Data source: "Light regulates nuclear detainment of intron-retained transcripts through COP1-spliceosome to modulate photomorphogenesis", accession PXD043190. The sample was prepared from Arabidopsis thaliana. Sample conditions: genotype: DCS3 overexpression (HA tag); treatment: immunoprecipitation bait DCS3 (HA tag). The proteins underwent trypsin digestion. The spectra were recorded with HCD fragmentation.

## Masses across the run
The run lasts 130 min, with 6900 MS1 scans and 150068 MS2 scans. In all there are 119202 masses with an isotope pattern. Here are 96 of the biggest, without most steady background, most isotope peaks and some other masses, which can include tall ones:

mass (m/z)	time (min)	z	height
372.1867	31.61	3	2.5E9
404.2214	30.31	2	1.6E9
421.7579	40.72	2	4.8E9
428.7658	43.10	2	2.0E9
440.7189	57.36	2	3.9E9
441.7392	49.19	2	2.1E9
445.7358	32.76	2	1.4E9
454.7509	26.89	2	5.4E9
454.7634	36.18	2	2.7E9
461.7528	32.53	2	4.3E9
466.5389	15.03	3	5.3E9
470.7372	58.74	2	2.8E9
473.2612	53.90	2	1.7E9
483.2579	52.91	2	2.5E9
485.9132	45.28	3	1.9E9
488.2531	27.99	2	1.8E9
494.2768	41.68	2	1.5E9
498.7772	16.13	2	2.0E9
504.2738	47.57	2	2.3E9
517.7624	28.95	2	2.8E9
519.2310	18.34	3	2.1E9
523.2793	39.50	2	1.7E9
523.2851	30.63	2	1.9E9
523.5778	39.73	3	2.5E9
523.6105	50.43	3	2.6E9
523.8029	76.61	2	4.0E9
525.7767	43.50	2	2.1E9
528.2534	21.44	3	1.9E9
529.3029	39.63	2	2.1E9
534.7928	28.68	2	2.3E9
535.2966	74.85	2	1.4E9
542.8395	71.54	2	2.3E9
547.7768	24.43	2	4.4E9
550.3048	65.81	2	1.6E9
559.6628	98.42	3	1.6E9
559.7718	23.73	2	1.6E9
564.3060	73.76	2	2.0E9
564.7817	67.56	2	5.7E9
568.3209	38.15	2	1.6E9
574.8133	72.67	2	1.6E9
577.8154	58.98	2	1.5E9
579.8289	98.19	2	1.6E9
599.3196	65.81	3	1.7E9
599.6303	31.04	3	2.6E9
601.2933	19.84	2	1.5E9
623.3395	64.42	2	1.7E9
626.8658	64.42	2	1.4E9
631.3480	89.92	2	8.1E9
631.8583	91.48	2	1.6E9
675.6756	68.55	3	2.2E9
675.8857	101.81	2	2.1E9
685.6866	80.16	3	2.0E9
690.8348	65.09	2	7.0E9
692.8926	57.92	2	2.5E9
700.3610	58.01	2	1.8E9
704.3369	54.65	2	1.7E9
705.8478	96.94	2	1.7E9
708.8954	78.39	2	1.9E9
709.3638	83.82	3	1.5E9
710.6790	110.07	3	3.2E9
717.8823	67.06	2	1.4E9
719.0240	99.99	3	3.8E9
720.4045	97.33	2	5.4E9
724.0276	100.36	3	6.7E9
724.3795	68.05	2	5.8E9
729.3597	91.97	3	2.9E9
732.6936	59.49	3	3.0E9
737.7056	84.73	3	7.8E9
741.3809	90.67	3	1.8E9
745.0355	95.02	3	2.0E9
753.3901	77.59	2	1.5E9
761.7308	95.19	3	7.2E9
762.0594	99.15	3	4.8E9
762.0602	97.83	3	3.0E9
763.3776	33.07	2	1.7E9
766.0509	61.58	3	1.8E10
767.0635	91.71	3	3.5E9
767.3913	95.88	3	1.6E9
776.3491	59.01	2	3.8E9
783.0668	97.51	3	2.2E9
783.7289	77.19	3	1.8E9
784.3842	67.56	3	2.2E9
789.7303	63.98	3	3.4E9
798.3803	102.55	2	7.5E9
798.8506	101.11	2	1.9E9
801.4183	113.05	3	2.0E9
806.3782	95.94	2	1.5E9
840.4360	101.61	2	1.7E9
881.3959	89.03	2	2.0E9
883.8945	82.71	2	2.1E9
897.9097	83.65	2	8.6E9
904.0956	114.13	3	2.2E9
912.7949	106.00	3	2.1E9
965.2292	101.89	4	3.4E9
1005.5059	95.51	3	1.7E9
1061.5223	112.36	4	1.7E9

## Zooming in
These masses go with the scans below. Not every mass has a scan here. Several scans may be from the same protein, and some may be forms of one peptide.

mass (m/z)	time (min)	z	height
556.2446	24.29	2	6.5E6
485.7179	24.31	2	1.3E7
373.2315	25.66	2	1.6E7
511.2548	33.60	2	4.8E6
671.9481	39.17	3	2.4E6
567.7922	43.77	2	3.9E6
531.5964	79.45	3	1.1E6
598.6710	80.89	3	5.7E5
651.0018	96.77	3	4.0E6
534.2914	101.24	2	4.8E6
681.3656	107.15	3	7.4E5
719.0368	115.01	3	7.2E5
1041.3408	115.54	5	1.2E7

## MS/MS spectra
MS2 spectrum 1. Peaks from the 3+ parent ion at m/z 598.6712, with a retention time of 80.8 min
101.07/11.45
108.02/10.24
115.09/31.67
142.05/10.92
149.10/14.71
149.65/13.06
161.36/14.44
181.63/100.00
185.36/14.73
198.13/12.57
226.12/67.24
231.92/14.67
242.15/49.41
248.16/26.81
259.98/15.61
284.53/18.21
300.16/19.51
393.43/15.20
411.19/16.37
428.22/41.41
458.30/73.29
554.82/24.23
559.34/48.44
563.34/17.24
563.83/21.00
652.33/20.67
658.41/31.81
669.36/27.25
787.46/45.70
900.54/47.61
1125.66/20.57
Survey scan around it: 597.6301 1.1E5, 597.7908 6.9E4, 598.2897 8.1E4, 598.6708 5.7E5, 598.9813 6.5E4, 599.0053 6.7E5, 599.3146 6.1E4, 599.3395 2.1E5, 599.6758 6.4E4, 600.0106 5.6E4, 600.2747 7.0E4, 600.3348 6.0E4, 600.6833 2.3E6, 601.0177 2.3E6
Peptide candidates:
1. LQGEIQPQLEVTPITK (prob. 0.99)
Source protein: Enhancer of mRNA-decapping protein 4 (VCS, Q9LTT8) (or a close relative)
What each peak is: 101.07 -> imm. Q, 198.13 -> QP-CO internal, 226.12 -> QP internal, 242.15 -> b2, 248.16 -> y2, 300.16 -> GEI internal, 411.19 -> b4-NH3, 428.22 -> b4, 458.30 -> y4, 554.82 -> y10-NH3 2+, 559.34 -> y5, 563.34 -> y10 2+, 563.83 -> y10 2+ M+1, 652.33 -> b6-NH3, 658.41 -> y6, 669.36 -> b6, 787.46 -> y7, 900.54 -> y8, 1125.66 -> y10

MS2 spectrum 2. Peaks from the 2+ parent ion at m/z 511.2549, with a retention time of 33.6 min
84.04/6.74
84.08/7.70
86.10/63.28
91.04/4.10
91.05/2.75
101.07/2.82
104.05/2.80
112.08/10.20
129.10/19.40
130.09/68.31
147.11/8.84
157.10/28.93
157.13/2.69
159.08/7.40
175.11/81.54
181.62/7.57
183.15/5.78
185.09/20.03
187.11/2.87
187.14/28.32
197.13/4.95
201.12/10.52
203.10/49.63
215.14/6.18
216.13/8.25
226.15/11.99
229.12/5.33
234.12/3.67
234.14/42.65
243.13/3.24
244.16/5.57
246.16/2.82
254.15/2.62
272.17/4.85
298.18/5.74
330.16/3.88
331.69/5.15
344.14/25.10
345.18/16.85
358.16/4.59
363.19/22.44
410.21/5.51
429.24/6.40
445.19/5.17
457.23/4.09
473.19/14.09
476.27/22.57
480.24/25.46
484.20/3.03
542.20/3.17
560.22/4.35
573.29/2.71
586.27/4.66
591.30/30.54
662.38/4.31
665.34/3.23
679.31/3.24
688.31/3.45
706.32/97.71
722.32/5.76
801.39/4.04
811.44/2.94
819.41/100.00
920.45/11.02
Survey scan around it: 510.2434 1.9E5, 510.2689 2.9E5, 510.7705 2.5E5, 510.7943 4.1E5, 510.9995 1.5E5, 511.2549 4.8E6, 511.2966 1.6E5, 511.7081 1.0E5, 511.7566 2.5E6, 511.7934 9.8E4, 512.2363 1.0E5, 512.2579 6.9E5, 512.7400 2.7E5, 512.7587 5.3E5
Peptide candidates:
1. TTIDDIESK (prob. 0.99)
Source protein: Exocyst complex component SEC5A (SEC5A, Q8S3U9) (or a close relative)
What each peak is: 84.04 -> imm. E-H2O, 84.08 -> imm. K-NH3, 86.10 -> imm. L/I, 129.10 -> y1-H2O, 130.09 -> y1-NH3, 147.11 -> y1, 175.11 -> a2, 185.09 -> b2-H2O, 187.14 -> TI-CO internal, 197.13 -> TI-H2O internal, 201.12 -> ID-CO internal, 203.10 -> b2, 215.14 -> TI internal, 216.13 -> y2-H2O, 229.12 -> ID internal, 234.14 -> y2, 243.13 -> IE internal, 298.18 -> b3-H2O, 330.16 -> TID internal, 344.14 -> IDD internal, 345.18 -> y3-H2O, 363.19 -> y3, 410.21 -> y7 2+, 445.19 -> TIDD internal, 457.23 -> IDDI internal, 473.19 -> DDIE internal, 476.27 -> y4, 573.29 -> y5-H2O, 591.30 -> y5, 688.31 -> y6-H2O, 706.32 -> y6, 801.39 -> y7-H2O, 819.41 -> y7, 920.45 -> y8

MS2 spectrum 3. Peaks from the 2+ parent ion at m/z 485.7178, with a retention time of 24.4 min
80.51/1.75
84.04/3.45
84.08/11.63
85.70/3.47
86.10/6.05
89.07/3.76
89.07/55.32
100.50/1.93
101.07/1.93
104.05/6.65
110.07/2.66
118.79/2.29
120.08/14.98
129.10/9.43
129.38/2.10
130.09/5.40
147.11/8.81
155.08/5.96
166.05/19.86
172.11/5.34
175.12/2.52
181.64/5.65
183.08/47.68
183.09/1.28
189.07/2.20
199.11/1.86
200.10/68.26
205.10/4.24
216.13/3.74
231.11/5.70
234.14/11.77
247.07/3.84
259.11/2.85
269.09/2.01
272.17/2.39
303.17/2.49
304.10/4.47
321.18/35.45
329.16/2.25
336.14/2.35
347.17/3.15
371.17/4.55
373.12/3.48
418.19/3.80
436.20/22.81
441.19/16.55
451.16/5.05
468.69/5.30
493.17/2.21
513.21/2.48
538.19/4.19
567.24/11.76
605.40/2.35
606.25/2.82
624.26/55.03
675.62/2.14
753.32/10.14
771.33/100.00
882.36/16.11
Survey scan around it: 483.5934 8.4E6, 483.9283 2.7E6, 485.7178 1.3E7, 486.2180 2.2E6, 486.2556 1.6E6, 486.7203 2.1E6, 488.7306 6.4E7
Peptide candidates:
1. AQFGMDSSK (prob. 0.99)
Source protein: Coatomer subunit gamma (At4g34450, Q0WW26)
What each peak is: 84.04 -> imm. Q-NH3, 84.08 -> imm. K-NH3, 101.07 -> imm. Q, 104.05 -> imm. M, 120.08 -> imm. F, 129.10 -> y1-H2O, 130.09 -> y1-NH3, 147.11 -> y1, 172.11 -> a2, 183.08 -> b2-NH3, 189.07 -> GM internal, 200.10 -> b2, 205.10 -> FG internal, 216.13 -> y2-H2O, 234.14 -> y2, 247.07 -> MD internal, 303.17 -> y3-H2O, 304.10 -> GMD internal, 321.18 -> y3, 329.16 -> b3-H2O, 336.14 -> FGM internal, 347.17 -> b3, 418.19 -> y4-H2O, 436.20 -> y4, 441.19 -> y8-H2O 2+, 451.16 -> FGMD internal, 567.24 -> y5, 606.25 -> y6-H2O, 624.26 -> y6, 753.32 -> y7-H2O, 771.33 -> y7, 882.36 -> y8-NH3

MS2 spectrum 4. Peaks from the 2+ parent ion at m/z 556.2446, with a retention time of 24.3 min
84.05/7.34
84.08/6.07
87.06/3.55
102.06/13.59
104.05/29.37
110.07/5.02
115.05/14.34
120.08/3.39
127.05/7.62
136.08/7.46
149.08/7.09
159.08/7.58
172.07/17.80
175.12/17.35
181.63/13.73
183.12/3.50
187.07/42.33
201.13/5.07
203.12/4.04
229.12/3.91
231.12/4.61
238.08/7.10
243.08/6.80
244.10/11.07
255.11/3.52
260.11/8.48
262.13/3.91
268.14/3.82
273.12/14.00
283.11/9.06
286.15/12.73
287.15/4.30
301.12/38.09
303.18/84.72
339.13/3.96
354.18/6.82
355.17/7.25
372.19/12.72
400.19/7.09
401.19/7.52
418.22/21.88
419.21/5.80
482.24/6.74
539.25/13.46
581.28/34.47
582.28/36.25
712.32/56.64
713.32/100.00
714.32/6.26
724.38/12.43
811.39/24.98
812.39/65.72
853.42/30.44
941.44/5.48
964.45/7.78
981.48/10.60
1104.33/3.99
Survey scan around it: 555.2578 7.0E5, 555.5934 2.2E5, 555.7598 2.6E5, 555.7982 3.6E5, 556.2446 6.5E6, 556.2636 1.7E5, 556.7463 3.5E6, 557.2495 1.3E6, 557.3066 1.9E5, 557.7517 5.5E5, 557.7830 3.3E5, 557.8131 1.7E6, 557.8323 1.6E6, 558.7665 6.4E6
Peptide candidates:
1. GGGEVMYDQR (prob. 0.99)
Source protein: SNW/SKI-interacting protein (SKIP, O80653)
What each peak is: 84.05 -> imm. E-H2O, 87.06 -> a2, 102.06 -> imm. E, 104.05 -> imm. M, 115.05 -> b2, 136.08 -> imm. Y, 172.07 -> b3, 175.12 -> y1, 244.10 -> GGE internal, 273.12 -> a4, 283.11 -> b4-H2O, 301.12 -> b4, 303.18 -> y2, 372.19 -> a5, 400.19 -> b5, 401.19 -> y3-NH3, 581.28 -> y4, 712.32 -> y5, 811.39 -> y6

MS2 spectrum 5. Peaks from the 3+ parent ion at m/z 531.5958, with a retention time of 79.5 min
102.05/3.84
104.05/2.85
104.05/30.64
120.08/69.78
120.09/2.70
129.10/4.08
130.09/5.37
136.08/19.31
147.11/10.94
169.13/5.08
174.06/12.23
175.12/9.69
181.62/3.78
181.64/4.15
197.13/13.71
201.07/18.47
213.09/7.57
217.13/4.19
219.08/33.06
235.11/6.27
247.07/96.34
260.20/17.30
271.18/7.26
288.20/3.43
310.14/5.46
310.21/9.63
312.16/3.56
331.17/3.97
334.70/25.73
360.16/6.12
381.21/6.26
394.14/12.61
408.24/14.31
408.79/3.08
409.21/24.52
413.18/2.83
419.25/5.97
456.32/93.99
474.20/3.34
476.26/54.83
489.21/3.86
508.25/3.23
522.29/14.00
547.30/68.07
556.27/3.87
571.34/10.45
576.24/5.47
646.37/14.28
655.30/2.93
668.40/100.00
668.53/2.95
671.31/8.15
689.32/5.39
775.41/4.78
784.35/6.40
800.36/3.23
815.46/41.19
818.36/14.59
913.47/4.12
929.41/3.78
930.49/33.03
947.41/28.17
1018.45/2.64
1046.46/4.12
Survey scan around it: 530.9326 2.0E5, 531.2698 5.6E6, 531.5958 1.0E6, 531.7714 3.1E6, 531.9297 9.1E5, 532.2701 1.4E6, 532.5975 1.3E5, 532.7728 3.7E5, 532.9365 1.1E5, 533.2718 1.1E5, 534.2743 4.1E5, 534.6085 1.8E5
Peptide candidates:
1. YSTHSLEEVAGMIR (prob. 0.99)
Source protein: Exocyst complex component SEC5A (SEC5A, Q8S3U9)
What each peak is: 102.05 -> imm. E, 104.05 -> imm. M, 136.08 -> imm. Y, 175.12 -> y1, 271.18 -> y2-NH3, 288.20 -> y2, 419.25 -> y3, 474.20 -> b8 2+, 476.26 -> y4, 489.21 -> b4, 547.30 -> y5, 576.24 -> b5, 646.37 -> y6, 671.31 -> b6-H2O, 689.32 -> b6, 775.41 -> y7, 800.36 -> b7-H2O, 818.36 -> b7, 947.41 -> b8
Likely co-fragmented peptide: MDFPDPVIK, 2+, precursor 531.27. Ions: 147.11 -> y1, 247.07 -> b2, 260.20 -> y2, 394.14 -> b3, 456.32 -> y4, 571.34 -> y5, 668.40 -> y6, 815.46 -> y7, 930.49 -> y8

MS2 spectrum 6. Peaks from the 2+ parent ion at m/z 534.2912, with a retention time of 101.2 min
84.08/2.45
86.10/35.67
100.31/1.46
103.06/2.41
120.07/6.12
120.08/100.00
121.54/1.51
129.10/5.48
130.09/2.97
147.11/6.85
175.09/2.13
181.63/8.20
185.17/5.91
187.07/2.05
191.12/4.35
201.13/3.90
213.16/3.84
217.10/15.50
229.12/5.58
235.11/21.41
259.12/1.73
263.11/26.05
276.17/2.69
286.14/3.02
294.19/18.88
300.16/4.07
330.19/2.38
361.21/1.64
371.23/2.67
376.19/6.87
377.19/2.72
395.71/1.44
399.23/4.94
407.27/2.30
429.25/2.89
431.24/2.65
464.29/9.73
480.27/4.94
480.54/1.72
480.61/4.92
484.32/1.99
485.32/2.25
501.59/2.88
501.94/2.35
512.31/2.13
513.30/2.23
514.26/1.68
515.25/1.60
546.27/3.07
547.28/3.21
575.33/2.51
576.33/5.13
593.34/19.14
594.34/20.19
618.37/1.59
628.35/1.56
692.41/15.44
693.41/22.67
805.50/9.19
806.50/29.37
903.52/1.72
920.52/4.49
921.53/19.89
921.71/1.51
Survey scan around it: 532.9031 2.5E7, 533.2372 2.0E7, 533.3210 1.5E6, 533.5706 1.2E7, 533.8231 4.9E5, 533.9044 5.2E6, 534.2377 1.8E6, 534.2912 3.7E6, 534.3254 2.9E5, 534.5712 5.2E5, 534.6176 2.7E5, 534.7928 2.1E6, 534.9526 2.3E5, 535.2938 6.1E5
Peptide candidates:
1. FDLVEGIFK (prob. 0.99)
Source protein: Small ribosomal subunit protein mS79 (rPPR3b) (At3g13160, Q9LK57)
What each peak is: 84.08 -> imm. K-NH3, 86.10 -> imm. L/I, 120.08 -> imm. F, 129.10 -> y1-H2O, 130.09 -> y1-NH3, 147.11 -> y1, 185.17 -> LV-CO internal, 187.07 -> EG internal, 201.13 -> DL-CO internal, 213.16 -> LV internal, 229.12 -> DL internal, 235.11 -> a2, 263.11 -> b2, 276.17 -> y2-H2O, 286.14 -> VEG internal, 294.19 -> y2, 300.16 -> EGI internal, 376.19 -> b3, 399.23 -> LVEG internal, 407.27 -> y3, 464.29 -> y4, 575.33 -> y5-H2O, 593.34 -> y5, 692.41 -> y6, 805.50 -> y7, 920.52 -> y8

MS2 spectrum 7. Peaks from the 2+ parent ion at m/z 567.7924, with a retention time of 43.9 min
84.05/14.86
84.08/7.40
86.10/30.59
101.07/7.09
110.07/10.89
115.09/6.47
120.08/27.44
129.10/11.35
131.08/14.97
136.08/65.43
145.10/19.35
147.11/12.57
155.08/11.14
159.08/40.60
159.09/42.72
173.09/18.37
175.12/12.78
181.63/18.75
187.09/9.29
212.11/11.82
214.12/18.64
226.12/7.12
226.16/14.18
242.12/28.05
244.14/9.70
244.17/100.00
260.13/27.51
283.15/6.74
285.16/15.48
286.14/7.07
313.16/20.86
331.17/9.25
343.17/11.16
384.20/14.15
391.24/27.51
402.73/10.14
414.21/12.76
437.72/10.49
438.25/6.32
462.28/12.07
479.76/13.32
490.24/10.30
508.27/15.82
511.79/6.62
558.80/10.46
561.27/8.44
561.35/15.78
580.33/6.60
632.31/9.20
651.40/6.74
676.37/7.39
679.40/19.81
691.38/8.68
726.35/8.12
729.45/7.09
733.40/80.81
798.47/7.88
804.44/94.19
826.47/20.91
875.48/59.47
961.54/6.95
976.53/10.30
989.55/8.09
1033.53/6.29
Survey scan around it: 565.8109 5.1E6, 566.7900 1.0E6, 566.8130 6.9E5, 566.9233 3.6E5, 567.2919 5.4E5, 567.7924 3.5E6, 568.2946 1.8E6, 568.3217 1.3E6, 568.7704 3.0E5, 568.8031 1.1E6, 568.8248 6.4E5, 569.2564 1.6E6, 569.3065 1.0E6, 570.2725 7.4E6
Peptide candidates:
1. TGTAAGDVAFPK (prob. 0.99)
Source protein: Ethylene-insensitive protein 2 (EIN2, Q9S814)
What each peak is: 84.08 -> imm. K-NH3, 120.08 -> imm. F, 129.10 -> y1-H2O, 131.08 -> a2, 145.10 -> TA-CO internal, 147.11 -> y1, 155.08 -> TA-H2O internal, 159.08 -> b2, 173.09 -> TA internal, 226.16 -> y2-H2O, 242.12 -> b3-H2O, 244.17 -> y2, 260.13 -> b3, 286.14 -> DVA internal, 313.16 -> b4-H2O, 331.17 -> b4, 343.17 -> AGDV internal, 384.20 -> b5-H2O, 391.24 -> y3, 438.25 -> y9 2+, 462.28 -> y4, 479.76 -> y10-H2O 2+, 508.27 -> y11-H2O 2+, 558.80 -> prec-H2O 2+, 561.35 -> y5, 676.37 -> y6, 726.35 -> b9-H2O, 733.40 -> y7, 804.44 -> y8, 875.48 -> y9, 976.53 -> y10

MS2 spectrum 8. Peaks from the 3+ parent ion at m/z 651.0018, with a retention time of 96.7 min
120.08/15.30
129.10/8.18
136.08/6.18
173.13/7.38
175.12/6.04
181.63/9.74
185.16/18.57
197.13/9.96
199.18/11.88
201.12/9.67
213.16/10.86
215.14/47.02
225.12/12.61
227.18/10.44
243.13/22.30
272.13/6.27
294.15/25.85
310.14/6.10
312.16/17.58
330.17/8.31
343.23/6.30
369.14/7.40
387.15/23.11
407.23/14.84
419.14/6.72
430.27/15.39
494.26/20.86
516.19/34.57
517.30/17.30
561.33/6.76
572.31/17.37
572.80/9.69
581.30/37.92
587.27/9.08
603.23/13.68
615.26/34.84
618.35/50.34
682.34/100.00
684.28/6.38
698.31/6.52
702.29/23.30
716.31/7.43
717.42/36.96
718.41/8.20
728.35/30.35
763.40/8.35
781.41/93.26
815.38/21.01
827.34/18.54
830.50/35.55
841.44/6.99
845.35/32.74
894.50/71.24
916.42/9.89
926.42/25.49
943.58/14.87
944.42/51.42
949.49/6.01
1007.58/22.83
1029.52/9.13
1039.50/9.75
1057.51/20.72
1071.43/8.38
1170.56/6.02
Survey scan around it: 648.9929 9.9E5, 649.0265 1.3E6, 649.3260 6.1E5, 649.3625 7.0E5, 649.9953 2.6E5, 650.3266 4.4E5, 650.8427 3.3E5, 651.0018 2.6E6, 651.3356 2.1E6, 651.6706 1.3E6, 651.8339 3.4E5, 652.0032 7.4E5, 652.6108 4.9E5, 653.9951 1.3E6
Peptide candidates:
1. ELSPSSDEVIIVTSSLM[+15.9949]K (prob. 0.99)
Source protein: Coatomer subunit gamma (At4g34450, Q0WW26)
What each peak is: 129.10 -> y1-H2O, 173.13 -> LS-CO internal, 185.16 -> VI-CO internal, 199.18 -> II-CO internal, 201.12 -> LS internal, 213.16 -> VI internal, 215.14 -> a2, 225.12 -> b2-H2O, 227.18 -> II internal, 243.13 -> b2, 272.13 -> SPS internal, 294.15 -> y2, 312.16 -> b3-H2O, 330.17 -> b3, 343.23 -> y3-CH4SO, 387.15 -> PSSD internal, 407.23 -> y3, 419.14 -> SSDE internal, 430.27 -> y4-CH4SO, 494.26 -> y4, 516.19 -> PSSDE internal, 517.30 -> y5-CH4SO, 581.30 -> y5, 615.26 -> PSSDEV internal, 618.35 -> y11 2+, 682.34 -> y6, 698.31 -> b7-H2O, 716.31 -> b7, 717.42 -> y7-CH4SO, 763.40 -> y7-H2O, 781.41 -> y7, 827.34 -> b8-H2O, 830.50 -> y8-CH4SO, 845.35 -> b8, 894.50 -> y8, 916.42 -> a9, 926.42 -> b9-H2O, 943.58 -> y9-CH4SO, 944.42 -> b9, 1007.58 -> y9, 1039.50 -> b10-H2O, 1057.51 -> b10

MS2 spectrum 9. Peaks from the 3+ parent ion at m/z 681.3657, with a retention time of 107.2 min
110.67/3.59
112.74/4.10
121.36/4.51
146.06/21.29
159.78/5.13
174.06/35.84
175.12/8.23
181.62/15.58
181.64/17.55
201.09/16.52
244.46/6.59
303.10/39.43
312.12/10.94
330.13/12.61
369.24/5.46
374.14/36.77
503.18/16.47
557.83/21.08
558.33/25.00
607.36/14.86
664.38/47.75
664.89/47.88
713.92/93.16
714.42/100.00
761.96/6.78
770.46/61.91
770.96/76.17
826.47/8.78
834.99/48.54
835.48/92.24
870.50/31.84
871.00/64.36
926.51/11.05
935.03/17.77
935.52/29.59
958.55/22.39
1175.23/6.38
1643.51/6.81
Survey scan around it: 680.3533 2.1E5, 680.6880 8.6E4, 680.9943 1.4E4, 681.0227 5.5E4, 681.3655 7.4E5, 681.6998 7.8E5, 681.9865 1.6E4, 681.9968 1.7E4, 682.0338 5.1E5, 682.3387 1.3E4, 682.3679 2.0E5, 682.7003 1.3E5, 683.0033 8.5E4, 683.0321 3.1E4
Peptide candidates:
1. [+42.0106]-MEAEIVNVRPQLGFIQR (prob. 0.99)
Source protein: Ethylene-insensitive protein 2 (EIN2, Q9S814)
What each peak is: 146.06 -> a1, 174.06 -> b1, 175.12 -> y1, 201.09 -> EA internal, 303.10 -> b2, 312.12 -> EAE-H2O internal, 330.13 -> EAE internal, 374.14 -> b3, 503.18 -> b4, 557.83 -> y9 2+, 558.33 -> y9 2+ M+1, 607.36 -> y10 2+, 664.38 -> y11 2+, 664.89 -> y11 2+ M+1, 713.92 -> y12 2+, 714.42 -> y12 2+ M+1, 761.96 -> y13-NH3 2+, 770.46 -> y13 2+, 770.96 -> y13 2+ M+1, 826.47 -> y14-NH3 2+, 834.99 -> y14 2+, 835.48 -> y14 2+ M+1, 870.50 -> y15 2+, 871.00 -> y15 2+ M+1, 926.51 -> y16-NH3 2+, 935.03 -> y16 2+, 958.55 -> y8

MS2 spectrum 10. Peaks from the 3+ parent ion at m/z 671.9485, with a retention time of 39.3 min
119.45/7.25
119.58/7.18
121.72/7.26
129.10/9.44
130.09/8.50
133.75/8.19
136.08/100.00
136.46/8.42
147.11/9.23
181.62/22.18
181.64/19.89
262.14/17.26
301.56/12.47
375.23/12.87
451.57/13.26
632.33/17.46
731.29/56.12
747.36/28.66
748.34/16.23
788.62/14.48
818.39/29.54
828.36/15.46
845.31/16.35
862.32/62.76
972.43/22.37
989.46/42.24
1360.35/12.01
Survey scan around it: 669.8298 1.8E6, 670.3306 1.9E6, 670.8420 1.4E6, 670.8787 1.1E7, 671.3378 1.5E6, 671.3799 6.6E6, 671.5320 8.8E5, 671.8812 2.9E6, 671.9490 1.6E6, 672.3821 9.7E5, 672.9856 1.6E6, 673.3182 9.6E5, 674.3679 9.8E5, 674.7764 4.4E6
Peptide candidates:
1. KDNDEEMYGNADEQLDK (prob. 0.99)
Source protein: SNW/SKI-interacting protein (SKIP, O80653)
What each peak is: 129.10 -> y1-H2O, 130.09 -> y1-NH3, 136.08 -> imm. Y, 147.11 -> y1, 262.14 -> y2, 375.23 -> y3, 632.33 -> y5, 731.29 -> b6, 747.36 -> y6, 818.39 -> y7, 845.31 -> b7-NH3, 862.32 -> b7, 972.43 -> y9-NH3, 989.46 -> y9

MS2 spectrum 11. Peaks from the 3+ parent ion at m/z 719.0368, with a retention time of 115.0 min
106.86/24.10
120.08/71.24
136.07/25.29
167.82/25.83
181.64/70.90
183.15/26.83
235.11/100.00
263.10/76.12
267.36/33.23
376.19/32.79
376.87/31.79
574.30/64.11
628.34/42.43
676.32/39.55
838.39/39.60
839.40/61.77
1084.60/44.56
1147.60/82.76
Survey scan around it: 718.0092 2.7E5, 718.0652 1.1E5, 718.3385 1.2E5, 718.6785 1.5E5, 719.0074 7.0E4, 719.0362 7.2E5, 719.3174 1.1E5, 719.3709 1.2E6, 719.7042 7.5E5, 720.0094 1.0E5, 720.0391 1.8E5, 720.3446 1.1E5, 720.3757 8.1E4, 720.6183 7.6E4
Peptide candidates:
1. DFLFGSLEVPLVNM[+15.9949]ETSLK (prob. 0.60)
Source protein: Coatomer subunit gamma (At4g34450, Q0WW26), if the peptide is right
What each peak is: 120.08 -> imm. F, 235.11 -> a2, 263.10 -> b2, 376.19 -> b3, 574.30 -> y10 2+, 1147.60 -> y10

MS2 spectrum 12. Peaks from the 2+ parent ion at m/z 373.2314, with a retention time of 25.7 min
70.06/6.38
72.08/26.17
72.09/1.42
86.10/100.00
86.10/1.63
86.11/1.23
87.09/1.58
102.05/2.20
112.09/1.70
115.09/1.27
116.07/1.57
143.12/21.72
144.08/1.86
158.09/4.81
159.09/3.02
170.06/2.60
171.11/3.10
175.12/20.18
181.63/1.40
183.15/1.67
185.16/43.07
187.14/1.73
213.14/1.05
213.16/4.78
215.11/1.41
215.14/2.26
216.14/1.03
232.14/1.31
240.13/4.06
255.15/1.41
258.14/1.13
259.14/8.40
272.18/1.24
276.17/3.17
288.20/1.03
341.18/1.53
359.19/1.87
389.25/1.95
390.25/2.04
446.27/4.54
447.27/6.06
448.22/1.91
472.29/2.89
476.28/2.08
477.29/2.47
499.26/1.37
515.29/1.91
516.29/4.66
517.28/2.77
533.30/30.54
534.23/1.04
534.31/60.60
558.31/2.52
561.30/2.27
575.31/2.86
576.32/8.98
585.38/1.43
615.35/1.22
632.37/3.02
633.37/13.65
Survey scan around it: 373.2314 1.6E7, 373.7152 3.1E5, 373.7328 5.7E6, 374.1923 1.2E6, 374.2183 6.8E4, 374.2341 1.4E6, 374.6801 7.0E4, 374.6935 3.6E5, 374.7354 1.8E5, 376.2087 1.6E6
Peptide candidates:
1. LVGSLTR (prob. 0.98)
Source protein: Coatomer subunit gamma (At4g34450, Q0WW26)
What each peak is: 72.08 -> imm. V, 86.10 -> imm. L/I, 112.09 -> imm. R-NH3, 158.09 -> y1-NH3, 175.12 -> y1, 185.16 -> a2, 187.14 -> LT-CO internal, 213.16 -> b2, 215.14 -> LT internal, 240.13 -> GSL-H2O internal, 258.14 -> GSL internal, 259.14 -> y2-NH3, 276.17 -> y2, 359.19 -> GSLT internal, 389.25 -> y3, 476.28 -> y4, 515.29 -> y5-H2O, 533.30 -> y5, 632.37 -> y6

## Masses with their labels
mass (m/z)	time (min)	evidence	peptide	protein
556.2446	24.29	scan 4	GGGEVMYDQR	SKIP
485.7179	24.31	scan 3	AQFGMDSSK	At4g34450
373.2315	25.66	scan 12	LVGSLTR	At4g34450
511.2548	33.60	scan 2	TTIDDIESK	SEC5A (or a close relative)
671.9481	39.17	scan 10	KDNDEEMYGNADEQLDK	SKIP
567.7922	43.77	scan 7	TGTAAGDVAFPK	EIN2
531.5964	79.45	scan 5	YSTHSLEEVAGMIR	SEC5A
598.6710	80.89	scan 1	LQGEIQPQLEVTPITK	VCS (or a close relative)
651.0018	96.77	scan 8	ELSPSSDEVIIVTSSLM[+15.9949]K	At4g34450
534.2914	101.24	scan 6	FDLVEGIFK	At3g13160
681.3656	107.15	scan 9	[+42.0106]-MEAEIVNVRPQLGFIQR	EIN2
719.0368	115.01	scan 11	DFLFGSLEVPLVNM[+15.9949]ETSLK (uncertain)	At4g34450, if the peptide is right
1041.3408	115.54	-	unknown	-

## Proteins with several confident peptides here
- Scans 2 and 5: 2 peptides of Exocyst complex component SEC5A (SEC5A, Q8S3U9). These scans cover residues 284-292 and 572-585 of its 1090 residues. 1 of the peptides could also come from a close relative.
- Scans 3, 8 and 12: 3 peptides of Coatomer subunit gamma (At4g34450, Q0WW26). These scans cover residues 96-113, 216-222 and 852-860 of its 886 residues. Scan 11 may belong here too.
- Scans 4 and 10: 2 peptides of SNW/SKI-interacting protein (SKIP, O80653). These scans cover residues 453-462 and 502-518 of its 613 residues.
- Scans 7 and 9: 2 peptides of Ethylene-insensitive protein 2 (EIN2, Q9S814). These scans cover residues 1-17 and 1242-1253 of its 1294 residues.